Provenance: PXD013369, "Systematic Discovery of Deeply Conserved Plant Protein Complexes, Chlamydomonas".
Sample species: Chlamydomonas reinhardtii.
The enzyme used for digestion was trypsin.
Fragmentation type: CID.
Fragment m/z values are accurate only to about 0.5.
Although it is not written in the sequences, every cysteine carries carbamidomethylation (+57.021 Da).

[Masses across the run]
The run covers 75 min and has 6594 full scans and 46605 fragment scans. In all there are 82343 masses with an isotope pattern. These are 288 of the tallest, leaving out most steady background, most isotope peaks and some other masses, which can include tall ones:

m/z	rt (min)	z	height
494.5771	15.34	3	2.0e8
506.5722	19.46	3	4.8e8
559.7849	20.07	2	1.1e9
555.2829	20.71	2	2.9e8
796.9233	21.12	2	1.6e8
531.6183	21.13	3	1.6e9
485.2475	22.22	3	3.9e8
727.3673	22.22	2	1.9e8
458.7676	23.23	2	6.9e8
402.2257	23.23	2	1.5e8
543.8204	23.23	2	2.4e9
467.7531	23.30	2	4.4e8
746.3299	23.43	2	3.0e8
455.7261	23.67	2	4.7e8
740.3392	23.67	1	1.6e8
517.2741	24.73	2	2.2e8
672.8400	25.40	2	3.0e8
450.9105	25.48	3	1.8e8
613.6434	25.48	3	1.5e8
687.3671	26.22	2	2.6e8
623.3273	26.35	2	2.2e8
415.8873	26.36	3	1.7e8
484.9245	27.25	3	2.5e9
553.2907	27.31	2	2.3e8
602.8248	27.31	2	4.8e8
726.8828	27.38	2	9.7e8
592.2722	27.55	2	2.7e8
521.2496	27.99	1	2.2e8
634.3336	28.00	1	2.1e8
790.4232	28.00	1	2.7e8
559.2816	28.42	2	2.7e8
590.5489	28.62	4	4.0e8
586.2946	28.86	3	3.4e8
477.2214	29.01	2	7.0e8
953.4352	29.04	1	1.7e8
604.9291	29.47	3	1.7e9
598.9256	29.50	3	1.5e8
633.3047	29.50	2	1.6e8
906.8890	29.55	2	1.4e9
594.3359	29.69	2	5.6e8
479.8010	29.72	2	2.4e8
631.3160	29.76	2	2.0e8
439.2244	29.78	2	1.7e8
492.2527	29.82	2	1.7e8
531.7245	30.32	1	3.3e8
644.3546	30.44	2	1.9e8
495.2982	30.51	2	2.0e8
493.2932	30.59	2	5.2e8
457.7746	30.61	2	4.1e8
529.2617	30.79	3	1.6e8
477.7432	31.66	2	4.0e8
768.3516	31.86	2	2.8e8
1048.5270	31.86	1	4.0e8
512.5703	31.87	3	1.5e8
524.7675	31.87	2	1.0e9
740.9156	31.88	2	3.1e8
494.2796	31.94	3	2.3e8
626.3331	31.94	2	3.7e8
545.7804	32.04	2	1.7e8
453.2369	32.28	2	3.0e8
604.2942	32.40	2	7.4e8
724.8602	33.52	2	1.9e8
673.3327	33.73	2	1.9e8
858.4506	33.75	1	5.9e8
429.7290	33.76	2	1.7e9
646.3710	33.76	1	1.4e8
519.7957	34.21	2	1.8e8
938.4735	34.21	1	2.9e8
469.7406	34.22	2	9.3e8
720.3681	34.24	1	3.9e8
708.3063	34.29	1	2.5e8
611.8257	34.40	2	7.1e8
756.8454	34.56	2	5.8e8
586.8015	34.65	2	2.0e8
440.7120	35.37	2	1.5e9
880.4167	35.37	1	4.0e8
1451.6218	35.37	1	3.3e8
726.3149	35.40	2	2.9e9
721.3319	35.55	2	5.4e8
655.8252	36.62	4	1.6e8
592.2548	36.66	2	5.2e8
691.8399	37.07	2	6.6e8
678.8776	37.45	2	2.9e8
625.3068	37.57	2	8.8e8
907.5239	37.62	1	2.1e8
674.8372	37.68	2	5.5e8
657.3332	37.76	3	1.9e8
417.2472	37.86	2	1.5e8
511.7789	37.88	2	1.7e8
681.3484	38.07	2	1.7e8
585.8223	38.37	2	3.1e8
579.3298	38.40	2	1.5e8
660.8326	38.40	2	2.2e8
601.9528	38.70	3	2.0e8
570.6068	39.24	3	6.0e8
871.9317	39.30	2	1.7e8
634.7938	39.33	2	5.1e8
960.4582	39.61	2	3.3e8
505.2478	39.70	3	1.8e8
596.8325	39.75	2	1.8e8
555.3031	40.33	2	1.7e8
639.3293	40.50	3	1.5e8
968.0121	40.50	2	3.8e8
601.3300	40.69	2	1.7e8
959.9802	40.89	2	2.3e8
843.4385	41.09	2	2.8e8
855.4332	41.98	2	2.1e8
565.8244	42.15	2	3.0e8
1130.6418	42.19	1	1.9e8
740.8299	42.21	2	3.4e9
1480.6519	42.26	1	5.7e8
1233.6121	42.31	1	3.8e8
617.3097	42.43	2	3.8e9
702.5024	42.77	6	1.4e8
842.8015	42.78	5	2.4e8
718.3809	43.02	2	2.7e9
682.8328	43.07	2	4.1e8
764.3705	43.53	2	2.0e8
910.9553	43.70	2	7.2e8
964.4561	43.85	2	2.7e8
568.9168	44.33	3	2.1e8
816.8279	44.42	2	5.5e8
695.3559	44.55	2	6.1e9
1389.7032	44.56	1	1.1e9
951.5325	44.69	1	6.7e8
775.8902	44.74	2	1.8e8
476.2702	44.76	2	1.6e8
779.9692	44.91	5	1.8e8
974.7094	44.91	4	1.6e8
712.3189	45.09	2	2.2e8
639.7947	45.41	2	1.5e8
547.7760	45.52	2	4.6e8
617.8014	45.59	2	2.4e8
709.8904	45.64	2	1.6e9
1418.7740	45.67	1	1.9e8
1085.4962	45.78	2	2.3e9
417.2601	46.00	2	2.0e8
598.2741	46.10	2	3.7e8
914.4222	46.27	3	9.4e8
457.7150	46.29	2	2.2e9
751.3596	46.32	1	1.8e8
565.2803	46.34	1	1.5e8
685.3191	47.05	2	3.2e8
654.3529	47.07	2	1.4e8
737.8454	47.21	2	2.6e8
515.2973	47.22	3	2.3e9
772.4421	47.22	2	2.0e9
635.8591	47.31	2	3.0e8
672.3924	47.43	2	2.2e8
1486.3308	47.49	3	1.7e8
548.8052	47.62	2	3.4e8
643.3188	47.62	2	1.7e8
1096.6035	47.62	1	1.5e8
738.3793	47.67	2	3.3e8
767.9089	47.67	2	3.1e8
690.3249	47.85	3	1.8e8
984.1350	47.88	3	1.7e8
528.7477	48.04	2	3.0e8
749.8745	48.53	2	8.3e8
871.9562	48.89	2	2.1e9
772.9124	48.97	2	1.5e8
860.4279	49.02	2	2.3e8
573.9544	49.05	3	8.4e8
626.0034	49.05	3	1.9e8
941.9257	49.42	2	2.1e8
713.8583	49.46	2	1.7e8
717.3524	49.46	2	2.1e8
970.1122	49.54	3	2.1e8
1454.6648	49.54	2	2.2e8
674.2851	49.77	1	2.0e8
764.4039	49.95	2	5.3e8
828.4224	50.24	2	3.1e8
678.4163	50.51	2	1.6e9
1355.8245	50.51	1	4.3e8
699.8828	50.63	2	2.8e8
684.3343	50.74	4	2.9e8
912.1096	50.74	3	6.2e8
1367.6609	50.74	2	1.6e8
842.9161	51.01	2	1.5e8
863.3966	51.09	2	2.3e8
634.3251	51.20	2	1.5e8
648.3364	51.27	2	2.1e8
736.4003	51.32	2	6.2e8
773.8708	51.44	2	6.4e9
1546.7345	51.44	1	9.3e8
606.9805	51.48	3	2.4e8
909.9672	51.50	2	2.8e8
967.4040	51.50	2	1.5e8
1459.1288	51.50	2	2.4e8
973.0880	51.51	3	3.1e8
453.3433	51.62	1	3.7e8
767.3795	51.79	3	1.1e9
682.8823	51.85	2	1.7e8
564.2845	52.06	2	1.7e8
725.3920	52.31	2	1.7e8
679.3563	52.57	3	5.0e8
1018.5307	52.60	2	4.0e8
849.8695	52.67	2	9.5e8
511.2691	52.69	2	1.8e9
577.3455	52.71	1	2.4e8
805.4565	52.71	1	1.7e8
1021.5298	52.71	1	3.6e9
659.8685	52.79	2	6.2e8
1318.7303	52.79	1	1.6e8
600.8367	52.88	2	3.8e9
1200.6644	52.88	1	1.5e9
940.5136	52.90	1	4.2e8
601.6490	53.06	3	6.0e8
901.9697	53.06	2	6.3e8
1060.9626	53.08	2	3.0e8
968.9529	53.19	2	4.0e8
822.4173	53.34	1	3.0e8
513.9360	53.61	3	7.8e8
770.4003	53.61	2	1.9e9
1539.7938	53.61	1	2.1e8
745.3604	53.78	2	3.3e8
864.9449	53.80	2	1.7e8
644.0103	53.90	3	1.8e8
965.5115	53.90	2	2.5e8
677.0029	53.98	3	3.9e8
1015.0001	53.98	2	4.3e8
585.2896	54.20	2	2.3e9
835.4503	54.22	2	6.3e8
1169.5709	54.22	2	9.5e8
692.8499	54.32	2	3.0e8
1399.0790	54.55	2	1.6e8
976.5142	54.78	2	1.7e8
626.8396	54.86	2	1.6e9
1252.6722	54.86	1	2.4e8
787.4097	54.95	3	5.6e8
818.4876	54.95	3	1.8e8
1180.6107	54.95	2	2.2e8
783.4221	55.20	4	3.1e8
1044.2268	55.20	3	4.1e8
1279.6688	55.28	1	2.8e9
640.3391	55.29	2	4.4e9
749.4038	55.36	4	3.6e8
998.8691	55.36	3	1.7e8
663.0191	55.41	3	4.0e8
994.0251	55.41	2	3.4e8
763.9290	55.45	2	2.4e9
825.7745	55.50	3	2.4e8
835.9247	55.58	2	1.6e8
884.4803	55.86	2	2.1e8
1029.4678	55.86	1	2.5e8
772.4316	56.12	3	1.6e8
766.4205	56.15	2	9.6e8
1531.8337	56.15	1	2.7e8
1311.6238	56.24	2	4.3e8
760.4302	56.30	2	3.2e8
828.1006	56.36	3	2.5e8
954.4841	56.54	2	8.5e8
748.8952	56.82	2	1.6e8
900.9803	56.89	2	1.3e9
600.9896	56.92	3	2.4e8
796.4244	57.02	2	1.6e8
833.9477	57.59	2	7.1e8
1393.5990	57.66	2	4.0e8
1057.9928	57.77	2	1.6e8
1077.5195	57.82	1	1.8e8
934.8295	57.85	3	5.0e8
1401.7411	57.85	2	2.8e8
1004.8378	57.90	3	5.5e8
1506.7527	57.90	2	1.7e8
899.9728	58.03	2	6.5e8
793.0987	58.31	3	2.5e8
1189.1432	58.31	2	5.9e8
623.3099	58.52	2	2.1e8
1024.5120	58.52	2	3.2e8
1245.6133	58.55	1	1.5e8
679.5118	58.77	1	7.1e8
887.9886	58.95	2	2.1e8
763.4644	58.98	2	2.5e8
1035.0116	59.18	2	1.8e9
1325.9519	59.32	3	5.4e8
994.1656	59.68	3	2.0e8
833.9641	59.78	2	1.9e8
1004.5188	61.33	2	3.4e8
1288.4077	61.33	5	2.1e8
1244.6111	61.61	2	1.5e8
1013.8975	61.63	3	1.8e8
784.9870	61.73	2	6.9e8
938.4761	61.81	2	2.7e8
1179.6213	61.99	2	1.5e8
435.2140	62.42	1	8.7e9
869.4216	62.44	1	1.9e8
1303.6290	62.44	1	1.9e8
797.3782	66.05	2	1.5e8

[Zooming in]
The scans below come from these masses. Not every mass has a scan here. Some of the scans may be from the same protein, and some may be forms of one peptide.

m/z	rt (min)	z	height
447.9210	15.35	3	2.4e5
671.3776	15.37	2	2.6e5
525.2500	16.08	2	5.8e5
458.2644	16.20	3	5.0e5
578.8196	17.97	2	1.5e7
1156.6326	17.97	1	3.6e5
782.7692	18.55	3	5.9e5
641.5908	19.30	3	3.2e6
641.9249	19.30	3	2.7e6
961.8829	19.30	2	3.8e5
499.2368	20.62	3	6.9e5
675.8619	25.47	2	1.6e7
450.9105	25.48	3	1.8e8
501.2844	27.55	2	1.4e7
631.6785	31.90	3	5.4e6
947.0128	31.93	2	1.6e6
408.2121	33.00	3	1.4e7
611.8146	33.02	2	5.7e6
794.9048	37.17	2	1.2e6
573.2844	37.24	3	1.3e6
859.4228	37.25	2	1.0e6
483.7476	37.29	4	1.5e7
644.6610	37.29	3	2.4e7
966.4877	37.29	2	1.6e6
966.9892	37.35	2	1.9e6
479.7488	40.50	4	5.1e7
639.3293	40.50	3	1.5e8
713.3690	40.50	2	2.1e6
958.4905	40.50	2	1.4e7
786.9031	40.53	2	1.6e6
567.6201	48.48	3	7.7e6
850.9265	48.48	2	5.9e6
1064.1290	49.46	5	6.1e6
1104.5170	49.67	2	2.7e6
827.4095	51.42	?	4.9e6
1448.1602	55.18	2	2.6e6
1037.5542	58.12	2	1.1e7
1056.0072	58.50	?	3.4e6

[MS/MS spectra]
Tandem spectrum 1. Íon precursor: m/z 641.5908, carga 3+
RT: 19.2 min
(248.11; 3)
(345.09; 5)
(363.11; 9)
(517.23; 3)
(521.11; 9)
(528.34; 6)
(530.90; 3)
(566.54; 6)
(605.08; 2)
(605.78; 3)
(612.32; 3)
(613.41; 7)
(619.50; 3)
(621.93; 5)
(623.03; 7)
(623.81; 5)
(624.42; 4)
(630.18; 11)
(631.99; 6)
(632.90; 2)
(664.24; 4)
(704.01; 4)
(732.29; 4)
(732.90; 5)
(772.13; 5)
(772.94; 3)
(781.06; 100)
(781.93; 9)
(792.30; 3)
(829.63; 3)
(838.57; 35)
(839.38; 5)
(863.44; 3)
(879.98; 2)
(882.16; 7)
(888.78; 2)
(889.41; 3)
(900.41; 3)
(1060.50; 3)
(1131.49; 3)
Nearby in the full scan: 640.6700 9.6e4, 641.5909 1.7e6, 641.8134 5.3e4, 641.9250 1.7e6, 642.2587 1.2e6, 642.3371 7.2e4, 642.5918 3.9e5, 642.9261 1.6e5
ID: CSDPGFQACCQNDVHK, 99%
Peak labels:
y5+: 612.32
y7+: 900.41
y8+: 1060.50
y8++: 530.90
y9+: 1131.49
y9++: 566.54
y10++: 630.18
y11++: 704.01
y12++: 732.29
y13++: 781.06
y13+++: 521.11
y14++: 838.57
b2+: 248.11
b3+: 363.11
b5+: 517.23
b6+: 664.24
b7+: 792.30
b8+: 863.44
b15++: 888.78
b3-H2O+: 345.09

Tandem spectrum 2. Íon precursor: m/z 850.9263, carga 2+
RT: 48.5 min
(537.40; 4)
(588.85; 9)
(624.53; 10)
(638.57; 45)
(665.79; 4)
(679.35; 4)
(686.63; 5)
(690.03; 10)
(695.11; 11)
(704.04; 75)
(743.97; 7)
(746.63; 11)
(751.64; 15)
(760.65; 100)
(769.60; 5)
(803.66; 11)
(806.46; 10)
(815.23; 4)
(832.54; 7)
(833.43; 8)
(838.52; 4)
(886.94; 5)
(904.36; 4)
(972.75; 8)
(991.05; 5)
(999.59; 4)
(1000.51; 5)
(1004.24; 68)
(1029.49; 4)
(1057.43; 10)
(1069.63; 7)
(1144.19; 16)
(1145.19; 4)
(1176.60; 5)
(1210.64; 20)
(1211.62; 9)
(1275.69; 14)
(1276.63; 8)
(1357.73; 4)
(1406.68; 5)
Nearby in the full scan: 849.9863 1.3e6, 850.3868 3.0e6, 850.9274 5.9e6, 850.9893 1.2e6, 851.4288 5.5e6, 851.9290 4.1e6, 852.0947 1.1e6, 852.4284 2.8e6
ID: TLEFPIHHSNVMLY, 99%
Peak labels:
y8+: 1000.51
y10+: 1210.64
y11+: 1357.73
y11++: 679.35
y12++: 743.97
b7+: 838.52
b10+: 1176.60
b10++: 588.85
b11+: 1275.69
b11++: 638.57
b12+: 1406.68
b12++: 704.04
b13++: 760.65
y10+ isotope: 1211.62
b11+ isotope: 1276.63

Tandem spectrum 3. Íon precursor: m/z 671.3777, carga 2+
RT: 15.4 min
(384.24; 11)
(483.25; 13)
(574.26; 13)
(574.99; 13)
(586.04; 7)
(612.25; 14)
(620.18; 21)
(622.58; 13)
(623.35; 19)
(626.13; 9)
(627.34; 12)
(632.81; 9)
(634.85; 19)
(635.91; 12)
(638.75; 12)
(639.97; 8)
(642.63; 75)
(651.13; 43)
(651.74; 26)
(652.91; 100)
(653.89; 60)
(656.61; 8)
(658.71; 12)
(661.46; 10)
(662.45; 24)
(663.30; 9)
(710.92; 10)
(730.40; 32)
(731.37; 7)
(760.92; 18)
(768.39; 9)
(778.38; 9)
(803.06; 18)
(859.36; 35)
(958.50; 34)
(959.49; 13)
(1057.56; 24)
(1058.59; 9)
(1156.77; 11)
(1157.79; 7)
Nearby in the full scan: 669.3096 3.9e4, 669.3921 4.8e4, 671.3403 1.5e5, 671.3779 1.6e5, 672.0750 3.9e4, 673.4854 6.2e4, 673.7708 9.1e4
ID: GKVVVEGVNQGQK, 99%
Peak labels:
y5+: 574.26
y7+: 730.40
y8+: 859.36
y9+: 958.50
y10+: 1057.56
y12++: 642.63
b4+: 384.24
b5+: 483.25
b6+: 612.25
b8+: 768.39
p-H2O++: 662.45
y7+ isotope: 731.37
y9+ isotope: 959.49
y10+ isotope: 1058.59

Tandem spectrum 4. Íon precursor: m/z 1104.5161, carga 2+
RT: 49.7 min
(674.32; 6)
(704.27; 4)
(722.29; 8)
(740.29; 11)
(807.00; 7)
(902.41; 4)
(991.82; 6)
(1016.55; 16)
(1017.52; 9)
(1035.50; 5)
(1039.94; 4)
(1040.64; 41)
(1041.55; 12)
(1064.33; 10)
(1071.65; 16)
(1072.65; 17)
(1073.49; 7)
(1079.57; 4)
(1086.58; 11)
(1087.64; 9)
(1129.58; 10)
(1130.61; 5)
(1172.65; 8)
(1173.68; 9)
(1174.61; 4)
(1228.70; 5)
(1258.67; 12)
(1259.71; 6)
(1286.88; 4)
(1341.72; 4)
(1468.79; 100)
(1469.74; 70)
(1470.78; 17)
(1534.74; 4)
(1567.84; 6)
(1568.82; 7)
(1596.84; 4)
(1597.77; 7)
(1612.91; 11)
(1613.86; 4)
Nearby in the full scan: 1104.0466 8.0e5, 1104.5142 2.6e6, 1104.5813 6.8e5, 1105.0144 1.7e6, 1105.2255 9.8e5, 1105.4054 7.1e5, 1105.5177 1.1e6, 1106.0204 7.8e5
ID: TSEYCVPIEINDINAQDAR, 90%
Peak labels:
y6+: 674.32
y8+: 902.41
y9+: 1016.55
y10+: 1129.58
y11+: 1258.67
y13+: 1468.79
y14+: 1567.84
b6+: 740.29
b9+: 1079.57
b13+: 1534.74
b6-H2O+: 722.29
y9+ isotope: 1017.52
y10+ isotope: 1130.61
y11+ isotope: 1259.71
y13+ isotope: 1469.74
y14+ isotope: 1568.82

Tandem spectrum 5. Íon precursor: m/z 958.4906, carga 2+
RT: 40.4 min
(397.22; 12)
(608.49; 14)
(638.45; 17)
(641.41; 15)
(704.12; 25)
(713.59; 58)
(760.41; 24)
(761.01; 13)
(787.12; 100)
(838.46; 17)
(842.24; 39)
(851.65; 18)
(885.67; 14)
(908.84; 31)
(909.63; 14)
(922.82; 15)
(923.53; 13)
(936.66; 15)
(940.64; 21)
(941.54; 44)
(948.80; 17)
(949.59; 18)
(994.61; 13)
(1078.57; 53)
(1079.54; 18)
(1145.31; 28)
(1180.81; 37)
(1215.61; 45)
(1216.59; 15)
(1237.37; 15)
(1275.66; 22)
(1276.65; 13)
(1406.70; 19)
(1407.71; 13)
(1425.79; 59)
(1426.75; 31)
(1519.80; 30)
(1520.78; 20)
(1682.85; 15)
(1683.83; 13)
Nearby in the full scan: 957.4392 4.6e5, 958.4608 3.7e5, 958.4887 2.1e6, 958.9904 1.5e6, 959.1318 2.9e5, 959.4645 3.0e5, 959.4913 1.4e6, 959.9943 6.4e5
Relative to scan 2, this peptide measures about 215.13 Da heavier. Recurring here: that scan's b7+, b11+, b11++, b12+, b12++ and b13++. Shifted by that mass, divided by the ion's charge: that scan's y8+ to 1215.61 (y10+ here), y10+ to 1425.79 (y12+ here), y11++ to 787.12 (y13++ here), y12++ to 851.65 (y14++ here).
ID: TLEFPIHHSNVMLYSK, 99%
Peak labels:
y3+: 397.22
y5+: 641.41
y8+: 941.54
y9+: 1078.57
y10+: 1215.61
y10++: 608.49
y12+: 1425.79
y12++: 713.59
y13++: 787.12
y14++: 851.65
b7+: 838.46
b11+: 1275.66
b11++: 638.45
b12+: 1406.70
b12++: 704.12
b13+: 1519.80
b13++: 760.41
b14+: 1682.85
b14++: 842.24
b15++: 885.67
y8-H2O+: 923.53
p-H2O++: 949.59
y9+ isotope: 1079.54
y10+ isotope: 1216.59
b11+ isotope: 1276.65
y12+ isotope: 1426.75
b13+ isotope: 1520.78

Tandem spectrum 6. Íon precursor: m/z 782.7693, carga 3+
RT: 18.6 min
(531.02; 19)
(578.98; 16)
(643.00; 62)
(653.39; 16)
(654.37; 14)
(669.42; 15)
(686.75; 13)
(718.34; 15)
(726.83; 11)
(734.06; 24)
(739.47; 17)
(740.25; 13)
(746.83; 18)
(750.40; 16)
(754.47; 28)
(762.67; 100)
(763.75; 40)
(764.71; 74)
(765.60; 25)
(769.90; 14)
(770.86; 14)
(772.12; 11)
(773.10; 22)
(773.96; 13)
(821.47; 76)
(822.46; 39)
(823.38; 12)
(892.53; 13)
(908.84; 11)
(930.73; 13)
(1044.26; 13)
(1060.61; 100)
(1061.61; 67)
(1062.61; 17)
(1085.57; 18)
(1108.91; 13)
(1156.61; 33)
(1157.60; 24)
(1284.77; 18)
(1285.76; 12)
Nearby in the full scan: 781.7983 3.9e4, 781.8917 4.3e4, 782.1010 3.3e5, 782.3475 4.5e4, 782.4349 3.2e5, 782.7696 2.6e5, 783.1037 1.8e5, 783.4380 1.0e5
ID: unassigned

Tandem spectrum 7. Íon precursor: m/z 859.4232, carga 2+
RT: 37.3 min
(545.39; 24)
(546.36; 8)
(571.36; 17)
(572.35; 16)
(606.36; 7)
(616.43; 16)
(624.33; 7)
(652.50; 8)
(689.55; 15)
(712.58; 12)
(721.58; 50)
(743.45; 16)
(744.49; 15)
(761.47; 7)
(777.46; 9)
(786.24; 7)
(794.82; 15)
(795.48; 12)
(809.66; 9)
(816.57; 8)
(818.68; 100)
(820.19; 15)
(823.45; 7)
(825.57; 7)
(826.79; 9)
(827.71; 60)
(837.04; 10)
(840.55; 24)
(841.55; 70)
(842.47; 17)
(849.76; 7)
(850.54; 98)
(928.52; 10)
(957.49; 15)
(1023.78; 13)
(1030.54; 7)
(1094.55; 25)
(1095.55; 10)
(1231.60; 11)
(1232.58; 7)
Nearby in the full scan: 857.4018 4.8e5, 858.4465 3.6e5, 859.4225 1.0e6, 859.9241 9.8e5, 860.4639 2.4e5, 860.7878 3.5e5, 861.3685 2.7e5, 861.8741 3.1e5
ID: EFPIHHSNVM(ox)LYSK, 90%
Peak labels:
y8+: 957.49
y9+: 1094.55
y10+: 1231.60
y10++: 616.43
y12++: 721.58
y13++: 794.82
b5+: 624.33
b6+: 761.47
b5-H2O+: 606.36
b6-H2O+: 743.45
p-H2O++: 850.54
y9+ isotope: 1095.55
y10+ isotope: 1232.58

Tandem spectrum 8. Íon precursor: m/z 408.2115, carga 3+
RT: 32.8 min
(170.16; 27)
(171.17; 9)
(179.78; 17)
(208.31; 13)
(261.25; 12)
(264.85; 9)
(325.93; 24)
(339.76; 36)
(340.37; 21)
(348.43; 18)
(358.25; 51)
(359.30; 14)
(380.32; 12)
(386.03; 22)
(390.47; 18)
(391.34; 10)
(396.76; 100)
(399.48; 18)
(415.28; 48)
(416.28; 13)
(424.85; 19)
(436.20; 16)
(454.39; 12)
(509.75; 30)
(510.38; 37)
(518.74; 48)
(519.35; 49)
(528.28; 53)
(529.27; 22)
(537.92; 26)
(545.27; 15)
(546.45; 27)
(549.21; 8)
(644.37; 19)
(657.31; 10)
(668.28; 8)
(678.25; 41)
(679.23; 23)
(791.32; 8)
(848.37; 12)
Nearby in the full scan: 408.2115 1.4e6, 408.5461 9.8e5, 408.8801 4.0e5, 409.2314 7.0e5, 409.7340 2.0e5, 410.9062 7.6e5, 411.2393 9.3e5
ID: WEHLELGPGGK, 99%
Peak labels:
y3+: 261.25
y4+: 358.25
y4++: 179.78
y5+: 415.28
y5++: 208.31
y6+: 528.28
y6++: 264.85
y7+: 657.31
y8++: 386.03
y9++: 454.39
y10++: 518.74
b5++: 348.43
b9++: 510.38
y4+ isotope: 359.30
y5+ isotope: 416.28
y6+ isotope: 529.27

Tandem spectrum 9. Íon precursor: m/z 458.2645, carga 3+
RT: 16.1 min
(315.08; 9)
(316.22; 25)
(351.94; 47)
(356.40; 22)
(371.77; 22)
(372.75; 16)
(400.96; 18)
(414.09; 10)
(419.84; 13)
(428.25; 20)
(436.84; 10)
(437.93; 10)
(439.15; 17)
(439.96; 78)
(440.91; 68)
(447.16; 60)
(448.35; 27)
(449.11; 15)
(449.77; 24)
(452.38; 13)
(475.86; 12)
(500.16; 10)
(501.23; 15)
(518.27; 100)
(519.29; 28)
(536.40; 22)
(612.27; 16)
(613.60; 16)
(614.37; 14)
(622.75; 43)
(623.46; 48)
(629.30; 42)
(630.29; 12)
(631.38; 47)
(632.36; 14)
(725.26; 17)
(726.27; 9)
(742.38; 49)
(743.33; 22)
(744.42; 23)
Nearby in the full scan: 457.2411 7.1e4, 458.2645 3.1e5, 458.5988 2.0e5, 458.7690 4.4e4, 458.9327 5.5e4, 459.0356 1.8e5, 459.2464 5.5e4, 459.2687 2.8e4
ID: KGDTVQIIAGKDK, 99%
Peak labels:
y4+: 447.16
y5+: 518.27
y6+: 631.38
y6++: 316.22
y7+: 744.42
y8++: 436.84
y12++: 622.75
b5+: 501.23
b6+: 629.30
b6++: 315.08
b7+: 742.38
b7++: 371.77
p-H2O+++: 452.38
y5+ isotope: 519.29
b6+ isotope: 630.29
y6+ isotope: 632.36
b7+ isotope: 743.33

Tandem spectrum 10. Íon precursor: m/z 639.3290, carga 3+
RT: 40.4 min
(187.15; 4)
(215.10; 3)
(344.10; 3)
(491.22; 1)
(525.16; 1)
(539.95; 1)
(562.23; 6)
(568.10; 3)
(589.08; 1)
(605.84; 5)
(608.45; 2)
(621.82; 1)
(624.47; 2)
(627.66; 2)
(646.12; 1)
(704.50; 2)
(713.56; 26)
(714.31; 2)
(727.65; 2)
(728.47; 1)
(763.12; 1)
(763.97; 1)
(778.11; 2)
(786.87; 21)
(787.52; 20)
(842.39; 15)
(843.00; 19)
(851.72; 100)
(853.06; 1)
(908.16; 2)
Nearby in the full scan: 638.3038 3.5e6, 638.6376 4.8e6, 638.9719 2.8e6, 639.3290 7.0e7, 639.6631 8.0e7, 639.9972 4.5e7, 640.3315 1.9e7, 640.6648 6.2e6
Same neutral mass as scan 5, at another charge and at about the same time. Recurring here: scan 5's y12++, y13++ and y14++.
ID: TLEFPIHHSNVMLYSK, 99%
Peak labels:
y12++: 713.56
y13++: 786.87
y14++: 851.72
y14+++: 568.10
y15++: 908.16
y15+++: 605.84
b2+: 215.10
b3+: 344.10
y13-H2O++: 778.11
a2+: 187.15
b14++ or y14-H2O++: 842.39

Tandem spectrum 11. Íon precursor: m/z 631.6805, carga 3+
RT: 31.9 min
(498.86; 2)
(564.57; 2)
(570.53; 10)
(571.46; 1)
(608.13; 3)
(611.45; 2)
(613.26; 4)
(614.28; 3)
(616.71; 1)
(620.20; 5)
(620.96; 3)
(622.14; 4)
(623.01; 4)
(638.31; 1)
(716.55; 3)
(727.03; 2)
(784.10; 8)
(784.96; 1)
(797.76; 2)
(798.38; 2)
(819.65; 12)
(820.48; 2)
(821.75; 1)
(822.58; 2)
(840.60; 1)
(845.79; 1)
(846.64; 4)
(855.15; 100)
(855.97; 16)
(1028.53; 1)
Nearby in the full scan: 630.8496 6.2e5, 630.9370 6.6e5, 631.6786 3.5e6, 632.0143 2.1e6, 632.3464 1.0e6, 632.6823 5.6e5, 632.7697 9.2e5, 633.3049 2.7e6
ID: AIAANNVVLETPPNADKR, 90%
Peak labels:
y11++: 620.20
y13++: 727.03
y14++: 784.10
y15++: 819.65
y16++: 855.15
y17+++: 608.13
y16+++ or y10++: 570.53

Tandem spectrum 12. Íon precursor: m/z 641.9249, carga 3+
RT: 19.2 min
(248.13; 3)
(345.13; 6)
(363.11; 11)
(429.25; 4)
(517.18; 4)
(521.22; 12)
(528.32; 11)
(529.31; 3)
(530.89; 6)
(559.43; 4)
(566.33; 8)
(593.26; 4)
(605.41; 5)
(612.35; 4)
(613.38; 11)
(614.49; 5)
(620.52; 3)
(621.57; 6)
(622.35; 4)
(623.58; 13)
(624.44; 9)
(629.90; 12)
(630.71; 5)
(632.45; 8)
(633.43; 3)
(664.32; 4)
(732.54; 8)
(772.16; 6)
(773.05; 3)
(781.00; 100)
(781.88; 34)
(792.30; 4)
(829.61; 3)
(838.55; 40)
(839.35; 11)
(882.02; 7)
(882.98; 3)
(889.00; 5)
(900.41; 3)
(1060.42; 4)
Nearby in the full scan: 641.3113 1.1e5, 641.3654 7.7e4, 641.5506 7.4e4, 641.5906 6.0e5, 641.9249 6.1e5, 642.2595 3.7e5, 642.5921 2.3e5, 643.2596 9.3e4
ID: CSDPGFQACCQNDVHK via the M+1 peak, 99%
Peak labels:
y5+: 612.35
y7+: 900.41
y8+: 1060.42
y8++: 530.89
y9++: 566.33
y12++: 732.54
y13++: 781.00
y13+++: 521.22
y14++: 838.55
y15++: 882.02
b2+: 248.13
b3+: 363.11
b5+: 517.18
b6+: 664.32
b7+: 792.30
b15++: 889.00
b3-H2O+: 345.13

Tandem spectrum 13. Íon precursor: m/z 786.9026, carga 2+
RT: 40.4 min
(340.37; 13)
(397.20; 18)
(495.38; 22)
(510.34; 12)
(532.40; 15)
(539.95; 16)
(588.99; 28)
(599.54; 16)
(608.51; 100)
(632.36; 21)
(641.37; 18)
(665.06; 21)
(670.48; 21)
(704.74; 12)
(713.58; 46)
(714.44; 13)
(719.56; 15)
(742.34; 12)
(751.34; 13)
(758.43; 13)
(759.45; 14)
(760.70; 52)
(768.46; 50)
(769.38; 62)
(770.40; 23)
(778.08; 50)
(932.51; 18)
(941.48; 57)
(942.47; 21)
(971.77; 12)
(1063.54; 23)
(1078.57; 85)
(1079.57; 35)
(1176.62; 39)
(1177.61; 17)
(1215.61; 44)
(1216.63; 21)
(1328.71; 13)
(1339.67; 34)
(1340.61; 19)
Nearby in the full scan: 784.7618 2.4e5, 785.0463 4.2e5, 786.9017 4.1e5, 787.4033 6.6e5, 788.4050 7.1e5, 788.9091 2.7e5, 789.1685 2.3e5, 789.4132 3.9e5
Relative to scan 5, the neutral mass is about 343.18 Da lighter. The two peak together, so the shorter may have broken off the longer in the ion source. Recurring here: that scan's y3+, y5+, y8+, y9+, y10+, y10++ and y12++. Shifted by that mass, divided by the ion's charge: scan 5's b7+ to 495.38 (b4+ here), b11+ to 932.51 (b8+ here), b12+ to 1063.54 (b9+ here), b12++ to 532.40 (b9++ here), b13+ to 1176.62 (b10+ here).
ID: FPIHHSNVMLYSK, 99%
Peak labels:
y3+: 397.20
y4+: 510.34
y5+: 641.37
y8+: 941.48
y9+: 1078.57
y9++: 539.95
y10+: 1215.61
y10++: 608.51
y11+: 1328.71
y11++: 665.06
y12++: 713.58
b4+: 495.38
b5+: 632.36
b8+: 932.51
b9+: 1063.54
b9++: 532.40
b10+: 1176.62
b10++: 588.99
b11+: 1339.67
b11++: 670.48
y10-H2O++: 599.54
b3-H2O+: 340.37
p-H2O++: 778.08
y8+ isotope: 942.47
y9+ isotope: 1079.57
b10+ isotope: 1177.61
y10+ isotope: 1216.63
b11+ isotope: 1340.61

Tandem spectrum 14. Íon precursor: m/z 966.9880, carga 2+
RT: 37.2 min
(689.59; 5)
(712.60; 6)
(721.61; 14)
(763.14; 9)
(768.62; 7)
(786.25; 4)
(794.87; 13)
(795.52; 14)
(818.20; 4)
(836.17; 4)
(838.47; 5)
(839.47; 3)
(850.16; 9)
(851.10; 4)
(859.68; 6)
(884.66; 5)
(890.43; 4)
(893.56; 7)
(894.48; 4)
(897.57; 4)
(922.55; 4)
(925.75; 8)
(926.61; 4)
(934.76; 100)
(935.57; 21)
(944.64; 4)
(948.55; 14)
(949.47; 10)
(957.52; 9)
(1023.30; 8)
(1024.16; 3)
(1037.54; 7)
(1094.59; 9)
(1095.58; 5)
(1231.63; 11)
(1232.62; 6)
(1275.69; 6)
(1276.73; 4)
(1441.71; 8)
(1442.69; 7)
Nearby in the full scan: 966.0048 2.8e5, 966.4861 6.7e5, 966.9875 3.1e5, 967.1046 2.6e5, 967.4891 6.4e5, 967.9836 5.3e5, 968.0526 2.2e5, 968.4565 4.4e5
ID: TLEFPIHHSNVM(ox)LYSK via the M+1 peak, 99%
Peak labels:
y9+: 1094.59
y10+: 1231.63
y12+: 1441.71
y12++: 721.61
y13++: 794.87
b7+: 838.47
b11+: 1275.69
b14++: 850.16
b7+ isotope: 839.47
y9+ isotope: 1095.58
y10+ isotope: 1232.62
b11+ isotope: 1276.73
y12+ isotope: 1442.69

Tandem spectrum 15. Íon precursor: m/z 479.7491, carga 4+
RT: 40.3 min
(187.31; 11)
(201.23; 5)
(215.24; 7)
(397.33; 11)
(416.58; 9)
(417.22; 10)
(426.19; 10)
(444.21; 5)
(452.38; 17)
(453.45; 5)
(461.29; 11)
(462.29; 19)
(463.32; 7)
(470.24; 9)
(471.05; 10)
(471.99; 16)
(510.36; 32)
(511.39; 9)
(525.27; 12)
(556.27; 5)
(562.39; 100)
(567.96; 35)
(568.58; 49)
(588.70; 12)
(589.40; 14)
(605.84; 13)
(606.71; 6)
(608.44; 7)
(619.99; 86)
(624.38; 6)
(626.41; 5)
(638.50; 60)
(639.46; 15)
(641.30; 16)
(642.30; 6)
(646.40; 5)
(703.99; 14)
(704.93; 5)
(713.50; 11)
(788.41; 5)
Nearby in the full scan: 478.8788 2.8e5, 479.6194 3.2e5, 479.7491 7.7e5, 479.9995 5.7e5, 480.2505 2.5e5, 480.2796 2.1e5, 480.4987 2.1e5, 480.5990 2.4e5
The same neutral mass as scan 5, in a different charge state and at about the same time. Shared peaks include scan 5's b11++, b12++, y3+, y5+, y10++ and y12++.
ID: TLEFPIHHSNVMLYSK, 99%
Peak labels:
y3+: 397.33
y4+: 510.36
y5+: 641.30
y10++: 608.44
y12++: 713.50
y13+++: 525.27
y14+++: 567.96
y15+++: 605.84
b2+: 215.24
b11++: 638.50
b11+++: 426.19
b12++: 703.99
y5-NH3+: 624.38
y8-H2O++: 462.29
a2+: 187.31
y4+ isotope: 511.39
y5+ isotope: 642.30

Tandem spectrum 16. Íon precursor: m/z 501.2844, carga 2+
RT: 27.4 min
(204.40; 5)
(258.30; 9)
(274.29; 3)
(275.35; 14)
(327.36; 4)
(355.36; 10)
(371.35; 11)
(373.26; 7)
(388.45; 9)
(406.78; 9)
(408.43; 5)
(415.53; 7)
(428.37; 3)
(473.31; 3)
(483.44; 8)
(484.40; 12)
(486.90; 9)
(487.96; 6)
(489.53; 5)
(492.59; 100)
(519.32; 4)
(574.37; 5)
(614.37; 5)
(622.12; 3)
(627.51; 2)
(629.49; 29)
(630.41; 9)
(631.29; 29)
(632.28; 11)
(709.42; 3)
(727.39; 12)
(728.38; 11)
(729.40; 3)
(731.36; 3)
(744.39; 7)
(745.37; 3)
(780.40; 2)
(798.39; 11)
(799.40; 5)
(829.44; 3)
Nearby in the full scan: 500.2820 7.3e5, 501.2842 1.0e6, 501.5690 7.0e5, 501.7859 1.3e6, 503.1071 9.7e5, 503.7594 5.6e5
ID: GDTVQIIAGK, 99%
Peak labels:
y2+: 204.40
y3+: 275.35
y4+: 388.45
y6+: 629.49
y8++: 415.53
b3+: 274.29
b4+: 373.26
b6+: 614.37
b7+: 727.39
b8+: 798.39
y3-NH3+: 258.30
y4-NH3+: 371.35
b4-H2O+: 355.36
b7-H2O+: 709.42
b8-H2O+: 780.40
b5-H2O+ or y5-H2O+: 483.44
y5-NH3+ or b5-NH3+: 484.40
p-H2O++: 492.59
y6+ isotope: 630.41
b8+ isotope: 799.40

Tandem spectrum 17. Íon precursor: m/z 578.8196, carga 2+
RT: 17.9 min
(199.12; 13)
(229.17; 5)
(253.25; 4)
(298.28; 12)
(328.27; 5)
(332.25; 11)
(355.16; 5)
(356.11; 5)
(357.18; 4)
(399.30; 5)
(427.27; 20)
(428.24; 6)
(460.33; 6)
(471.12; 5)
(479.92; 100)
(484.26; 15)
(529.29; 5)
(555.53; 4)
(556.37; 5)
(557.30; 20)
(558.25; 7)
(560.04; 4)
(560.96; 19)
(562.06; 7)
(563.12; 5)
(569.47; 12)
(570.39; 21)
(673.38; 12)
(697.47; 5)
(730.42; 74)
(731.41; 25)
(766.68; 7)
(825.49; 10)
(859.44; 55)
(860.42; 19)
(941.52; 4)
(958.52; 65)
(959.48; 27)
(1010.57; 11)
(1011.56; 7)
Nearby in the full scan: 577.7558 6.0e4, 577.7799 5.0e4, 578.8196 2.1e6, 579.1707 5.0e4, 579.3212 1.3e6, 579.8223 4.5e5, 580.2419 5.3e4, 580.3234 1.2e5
Relative to scan 3, this peptide measures about 185.12 Da lighter. The peaks in common include that scan's y7+, y8+ and y9+. Shifted by that mass: scan 3's b4+ to 199.12 (b2+ here), b5+ to 298.28 (b3+ here), b6+ to 427.27 (b4+ here).
ID: VVVEGVNQGQK, 99%
Peak labels:
y3+: 332.25
y4+: 460.33
y6+: 673.38
y7+: 730.42
y8+: 859.44
y9+: 958.52
y9++: 479.92
y10++: 529.29
b2+: 199.12
b3+: 298.28
b4+: 427.27
b5+: 484.26
b7+: 697.47
b8+: 825.49
b10+: 1010.57
y5-H2O+: 556.37
y5-NH3+: 557.30
y9-NH3+: 941.52
a4+: 399.30
b4+ isotope: 428.24
y5-NH3+ isotope: 558.25
y7+ isotope: 731.41
y8+ isotope: 860.42
y9+ isotope: 959.48
b10+ isotope: 1011.56

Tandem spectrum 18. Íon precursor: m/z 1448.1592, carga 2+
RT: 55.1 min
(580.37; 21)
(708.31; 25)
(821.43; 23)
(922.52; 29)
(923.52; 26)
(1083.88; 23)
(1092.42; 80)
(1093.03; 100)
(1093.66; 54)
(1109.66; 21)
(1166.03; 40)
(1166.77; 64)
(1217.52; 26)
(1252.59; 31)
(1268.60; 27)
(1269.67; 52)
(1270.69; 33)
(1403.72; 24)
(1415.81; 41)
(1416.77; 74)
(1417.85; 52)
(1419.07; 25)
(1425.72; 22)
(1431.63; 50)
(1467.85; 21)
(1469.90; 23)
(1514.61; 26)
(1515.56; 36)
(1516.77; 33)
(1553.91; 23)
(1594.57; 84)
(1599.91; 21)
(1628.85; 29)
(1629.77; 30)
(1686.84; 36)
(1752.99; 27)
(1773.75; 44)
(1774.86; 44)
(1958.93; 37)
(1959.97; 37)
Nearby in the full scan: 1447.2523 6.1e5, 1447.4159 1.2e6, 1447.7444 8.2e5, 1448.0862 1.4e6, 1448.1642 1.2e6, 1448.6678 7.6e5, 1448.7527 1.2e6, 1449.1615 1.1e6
ID: TYEATFPQGQSGNVFCWTLQYQGGR, 90%
Peak labels:
y5+: 580.37
y6+: 708.31
y7+: 821.43
y8+: 922.52
y10+: 1268.60
y11+: 1415.81
y12+: 1514.61
y13+: 1628.85
y19++: 1092.42
y20++: 1166.03
y13+ isotope: 1629.77

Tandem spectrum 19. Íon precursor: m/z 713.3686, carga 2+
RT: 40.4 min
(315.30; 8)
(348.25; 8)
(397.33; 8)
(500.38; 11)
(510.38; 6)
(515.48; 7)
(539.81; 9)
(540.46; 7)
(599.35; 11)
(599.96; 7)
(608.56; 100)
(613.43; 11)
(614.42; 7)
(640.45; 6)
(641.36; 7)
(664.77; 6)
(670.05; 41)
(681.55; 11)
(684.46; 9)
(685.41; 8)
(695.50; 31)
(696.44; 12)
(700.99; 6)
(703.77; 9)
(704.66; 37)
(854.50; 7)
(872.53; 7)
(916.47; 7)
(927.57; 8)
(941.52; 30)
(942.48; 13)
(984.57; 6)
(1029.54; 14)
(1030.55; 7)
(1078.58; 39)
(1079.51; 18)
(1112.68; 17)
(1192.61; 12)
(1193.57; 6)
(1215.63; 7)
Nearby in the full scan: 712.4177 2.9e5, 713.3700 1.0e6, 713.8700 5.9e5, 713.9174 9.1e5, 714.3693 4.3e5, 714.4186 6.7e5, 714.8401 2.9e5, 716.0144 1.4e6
Relative to scan 13, this peptide measures about 147.07 Da lighter. The two peak together, so the shorter may have broken off the longer in the ion source. Shared peaks include scan 13's y3+, y4+, y5+, y8+, y9+, y9++, y10+ and y10++. Shifted by that mass, divided by the ion's charge: that scan's b4+ to 348.25 (b3+ here), b9+ to 916.47 (b8+ here), b10+ to 1029.54 (b9+ here), b10++ to 515.48 (b9++ here), b11+ to 1192.61 (b10+ here).
ID: PIHHSNVMLYSK, 99%
Peak labels:
y3+: 397.33
y4+: 510.38
y5+: 641.36
y7+: 854.50
y8+: 941.52
y9+: 1078.58
y9++: 539.81
y10+: 1215.63
y10++: 608.56
b3+: 348.25
b8+: 916.47
b9+: 1029.54
b9++: 515.48
b10+: 1192.61
b11++: 640.45
y10-H2O++: 599.35
p-H2O++: 704.66
y8+ isotope: 942.48
b9+ isotope: 1030.55
y9+ isotope: 1079.51
b10+ isotope: 1193.57

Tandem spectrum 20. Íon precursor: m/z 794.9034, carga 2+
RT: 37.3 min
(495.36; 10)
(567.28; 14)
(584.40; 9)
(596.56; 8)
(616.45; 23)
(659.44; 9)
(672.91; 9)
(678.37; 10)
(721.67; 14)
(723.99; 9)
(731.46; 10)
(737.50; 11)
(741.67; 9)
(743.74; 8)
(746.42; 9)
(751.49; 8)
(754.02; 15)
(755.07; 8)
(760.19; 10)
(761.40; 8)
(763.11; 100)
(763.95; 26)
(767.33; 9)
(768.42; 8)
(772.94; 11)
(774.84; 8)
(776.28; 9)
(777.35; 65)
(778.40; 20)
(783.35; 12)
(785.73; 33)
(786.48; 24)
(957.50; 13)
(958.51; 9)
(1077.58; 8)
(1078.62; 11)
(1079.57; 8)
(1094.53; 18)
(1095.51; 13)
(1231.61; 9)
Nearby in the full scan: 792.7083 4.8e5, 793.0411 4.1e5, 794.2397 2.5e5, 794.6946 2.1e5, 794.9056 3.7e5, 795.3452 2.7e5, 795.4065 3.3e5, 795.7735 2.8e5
Against scan 13, the neutral mass is about 16.00 Da heavier. The peaks in common include that scan's b4+. Moved by the same mass, divided by the ion's charge: scan 13's y8+ to 957.50, y9+ to 1094.53, y10+ to 1231.61, y10++ to 616.45, y11++ to 672.91.
ID: FPIHHSNVM(ox)LYSK, 99%
Peak labels:
y8+: 957.50
y9+: 1094.53
y10+: 1231.61
y10++: 616.45
y11++: 672.91
b4+: 495.36
y9-NH3+: 1077.58
p-H2O++: 785.73
y8+ isotope: 958.51
y9+ isotope: 1095.51

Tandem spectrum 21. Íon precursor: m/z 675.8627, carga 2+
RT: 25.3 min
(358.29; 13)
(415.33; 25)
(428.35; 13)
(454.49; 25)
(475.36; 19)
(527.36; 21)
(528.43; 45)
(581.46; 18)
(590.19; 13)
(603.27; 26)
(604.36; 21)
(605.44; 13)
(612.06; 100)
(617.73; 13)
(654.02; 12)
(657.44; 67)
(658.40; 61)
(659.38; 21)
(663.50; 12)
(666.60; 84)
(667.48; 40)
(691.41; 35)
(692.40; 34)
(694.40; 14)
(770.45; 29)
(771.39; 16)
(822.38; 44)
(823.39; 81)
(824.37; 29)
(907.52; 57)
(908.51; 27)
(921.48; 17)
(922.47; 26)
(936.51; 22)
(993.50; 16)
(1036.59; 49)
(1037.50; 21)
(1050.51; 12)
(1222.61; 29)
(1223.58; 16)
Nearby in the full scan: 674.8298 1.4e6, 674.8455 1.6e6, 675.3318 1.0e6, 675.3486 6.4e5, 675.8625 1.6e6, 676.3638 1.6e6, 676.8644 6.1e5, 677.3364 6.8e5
Relative to scan 8, this peptide measures about 128.10 Da heavier. The peaks in common include that scan's y4+, y5+, y6+, y7+ and y9++.
ID: KWEHLELGPGGK, 99%
Peak labels:
y4+: 358.29
y5+: 415.33
y6+: 528.43
y7+: 657.44
y8+: 770.45
y9+: 907.52
y9++: 454.49
y10+: 1036.59
y11+: 1222.61
y11++: 612.06
b5+: 694.40
b6+: 823.39
b7+: 936.51
b8+: 993.50
p-H2O++: 666.60
y8+ isotope: 771.39
b6+ isotope: 824.37
y9+ isotope: 908.51
y10+ isotope: 1037.50
y11+ isotope: 1223.58

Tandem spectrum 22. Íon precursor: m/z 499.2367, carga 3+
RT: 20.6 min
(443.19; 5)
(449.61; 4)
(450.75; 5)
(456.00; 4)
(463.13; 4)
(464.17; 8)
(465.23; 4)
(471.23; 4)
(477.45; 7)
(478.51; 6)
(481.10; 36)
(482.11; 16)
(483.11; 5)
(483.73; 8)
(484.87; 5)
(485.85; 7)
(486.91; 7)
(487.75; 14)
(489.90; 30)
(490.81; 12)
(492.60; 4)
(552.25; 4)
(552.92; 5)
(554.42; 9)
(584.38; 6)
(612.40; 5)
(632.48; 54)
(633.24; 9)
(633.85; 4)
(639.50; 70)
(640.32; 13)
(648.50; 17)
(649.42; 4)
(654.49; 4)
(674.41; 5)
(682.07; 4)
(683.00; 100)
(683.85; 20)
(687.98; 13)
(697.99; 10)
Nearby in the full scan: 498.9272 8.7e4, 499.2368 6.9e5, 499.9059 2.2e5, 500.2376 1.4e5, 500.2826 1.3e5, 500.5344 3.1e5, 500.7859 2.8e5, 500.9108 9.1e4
ID: none found

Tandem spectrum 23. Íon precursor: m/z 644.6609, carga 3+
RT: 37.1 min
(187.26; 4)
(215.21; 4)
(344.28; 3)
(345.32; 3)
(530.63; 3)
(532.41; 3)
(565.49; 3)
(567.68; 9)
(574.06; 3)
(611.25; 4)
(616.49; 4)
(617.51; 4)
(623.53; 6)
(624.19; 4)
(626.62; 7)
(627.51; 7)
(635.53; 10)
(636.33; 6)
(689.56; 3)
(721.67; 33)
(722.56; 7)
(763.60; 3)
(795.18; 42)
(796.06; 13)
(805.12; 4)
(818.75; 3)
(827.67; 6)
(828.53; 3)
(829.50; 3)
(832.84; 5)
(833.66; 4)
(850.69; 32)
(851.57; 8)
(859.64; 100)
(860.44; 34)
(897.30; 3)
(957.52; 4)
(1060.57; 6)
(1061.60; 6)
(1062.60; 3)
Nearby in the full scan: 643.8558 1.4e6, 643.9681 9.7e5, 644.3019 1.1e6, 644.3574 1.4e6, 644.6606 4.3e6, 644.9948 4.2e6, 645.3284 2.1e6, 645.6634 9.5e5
Against scan 15, this peptide measures about 15.99 Da heavier. The peaks in common include that scan's b2+. Moved by the same mass, divided by the ion's charge: scan 15's y10++ to 616.49, y12++ to 721.67.
ID: TLEFPIHHSNVM(ox)LYSK, 90%
Peak labels:
y10++: 616.49
y12++: 721.67
y13++: 795.18
y14++: 859.64
b2+: 215.21
b3+: 344.28
a2+: 187.26

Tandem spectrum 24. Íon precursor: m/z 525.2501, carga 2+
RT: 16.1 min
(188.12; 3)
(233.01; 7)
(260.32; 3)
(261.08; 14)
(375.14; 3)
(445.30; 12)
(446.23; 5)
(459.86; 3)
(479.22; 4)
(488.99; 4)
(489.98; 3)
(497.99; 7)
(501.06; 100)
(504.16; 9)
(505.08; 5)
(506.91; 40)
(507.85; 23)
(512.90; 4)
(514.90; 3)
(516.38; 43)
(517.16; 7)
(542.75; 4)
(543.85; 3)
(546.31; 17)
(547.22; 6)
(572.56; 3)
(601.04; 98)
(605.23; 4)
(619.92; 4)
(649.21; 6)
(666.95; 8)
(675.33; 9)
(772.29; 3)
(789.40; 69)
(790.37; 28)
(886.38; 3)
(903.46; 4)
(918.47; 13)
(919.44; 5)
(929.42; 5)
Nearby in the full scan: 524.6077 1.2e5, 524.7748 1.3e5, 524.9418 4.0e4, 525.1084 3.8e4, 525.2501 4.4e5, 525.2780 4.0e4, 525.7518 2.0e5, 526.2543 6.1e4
ID: MENETGQIK, 99%
Peak labels:
y2+: 260.32
y4+: 445.30
y5+: 546.31
y6+: 675.33
y7+: 789.40
y8+: 918.47
y8++: 459.86
b2+: 261.08
b3+: 375.14
b4+: 504.16
b5+: 605.23
b8+: 903.46
b8-NH3+: 886.38
a2+: 233.01
p-H2O++: 516.38
y4+ isotope: 446.23
y5+ isotope: 547.22
y8+ isotope: 919.44

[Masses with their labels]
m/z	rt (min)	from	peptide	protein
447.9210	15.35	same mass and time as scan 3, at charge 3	GKVVVEGVNQGQK	KOW domain-containing protein (A8J9D9)
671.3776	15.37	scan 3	GKVVVEGVNQGQK	KOW domain-containing protein (A8J9D9)
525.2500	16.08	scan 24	MENETGQIK	KOW domain-containing protein (A8J9D9)
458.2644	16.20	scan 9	KGDTVQIIAGKDK	KOW domain-containing protein (A8J9D9)
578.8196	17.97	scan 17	VVVEGVNQGQK	KOW domain-containing protein (A8J9D9)
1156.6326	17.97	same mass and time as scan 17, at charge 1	VVVEGVNQGQK	KOW domain-containing protein (A8J9D9)
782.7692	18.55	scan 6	unknown	-
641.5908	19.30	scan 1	CSDPGFQACCQNDVHK	Pherophorin domain-containing protein (A0A2K3CN56)
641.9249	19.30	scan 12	CSDPGFQACCQNDVHK via the M+1 peak	Pherophorin domain-containing protein (A0A2K3CN56)
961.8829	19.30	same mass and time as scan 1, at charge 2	CSDPGFQACCQNDVHK	Pherophorin domain-containing protein (A0A2K3CN56)
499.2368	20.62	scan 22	unknown	-
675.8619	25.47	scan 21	KWEHLELGPGGK	KOW domain-containing protein (A8J9D9)
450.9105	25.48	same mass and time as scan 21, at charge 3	KWEHLELGPGGK	KOW domain-containing protein (A8J9D9)
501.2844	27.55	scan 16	GDTVQIIAGK	KOW domain-containing protein (A8J9D9)
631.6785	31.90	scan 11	AIAANNVVLETPPNADKR	Pherophorin domain-containing protein (A0A2K3CN56)
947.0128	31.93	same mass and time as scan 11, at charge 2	AIAANNVVLETPPNADKR	Pherophorin domain-containing protein (A0A2K3CN56)
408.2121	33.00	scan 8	WEHLELGPGGK	KOW domain-containing protein (A8J9D9)
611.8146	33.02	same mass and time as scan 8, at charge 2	WEHLELGPGGK	KOW domain-containing protein (A8J9D9)
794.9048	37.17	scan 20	FPIHHSNVM(ox)LYSK	KOW domain-containing protein (A8J9D9)
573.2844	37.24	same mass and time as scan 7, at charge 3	EFPIHHSNVM(ox)LYSK	KOW domain-containing protein (A8J9D9)
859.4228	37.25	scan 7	EFPIHHSNVM(ox)LYSK	KOW domain-containing protein (A8J9D9)
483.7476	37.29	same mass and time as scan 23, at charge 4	TLEFPIHHSNVM(ox)LYSK	KOW domain-containing protein (A8J9D9)
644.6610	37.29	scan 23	TLEFPIHHSNVM(ox)LYSK	KOW domain-containing protein (A8J9D9)
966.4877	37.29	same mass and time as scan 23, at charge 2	TLEFPIHHSNVM(ox)LYSK	KOW domain-containing protein (A8J9D9)
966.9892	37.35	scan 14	TLEFPIHHSNVM(ox)LYSK via the M+1 peak	KOW domain-containing protein (A8J9D9)
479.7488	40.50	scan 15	TLEFPIHHSNVMLYSK	KOW domain-containing protein (A8J9D9)
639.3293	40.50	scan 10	TLEFPIHHSNVMLYSK	KOW domain-containing protein (A8J9D9)
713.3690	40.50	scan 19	PIHHSNVMLYSK	KOW domain-containing protein (A8J9D9)
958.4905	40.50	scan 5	TLEFPIHHSNVMLYSK	KOW domain-containing protein (A8J9D9)
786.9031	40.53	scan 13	FPIHHSNVMLYSK	KOW domain-containing protein (A8J9D9)
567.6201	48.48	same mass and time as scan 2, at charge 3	TLEFPIHHSNVMLY	KOW domain-containing protein (A8J9D9)
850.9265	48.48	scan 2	TLEFPIHHSNVMLY	KOW domain-containing protein (A8J9D9)
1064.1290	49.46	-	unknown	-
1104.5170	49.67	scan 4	TSEYCVPIEINDINAQDAR	Pherophorin domain-containing protein (A0A2K3CN56)
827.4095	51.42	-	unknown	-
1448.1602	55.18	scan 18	TYEATFPQGQSGNVFCWTLQYQGGR	Pherophorin domain-containing protein (A0A2K3CN56)
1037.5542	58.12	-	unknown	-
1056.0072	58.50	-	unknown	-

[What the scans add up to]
- Scans 1, 4, 11, 12 and 18: 4 peptides of Pherophorin domain-containing protein (CHLRE_24g755997v5, A0A2K3CN56). These scans cover residues 98-138, 161-178 and 510-528 of its 648 residues.
- Scans 2, 3, 5, 7, 8, 9, 10, 13, 14, 15, 16, 17, 19, 20, 21, 23 and 24: 12 peptides of KOW domain-containing protein (CHLRE_16g652550v5, A8J9D9). These scans cover residues 51-62, 72-84, 98-110 and 116-140 of its 170 residues.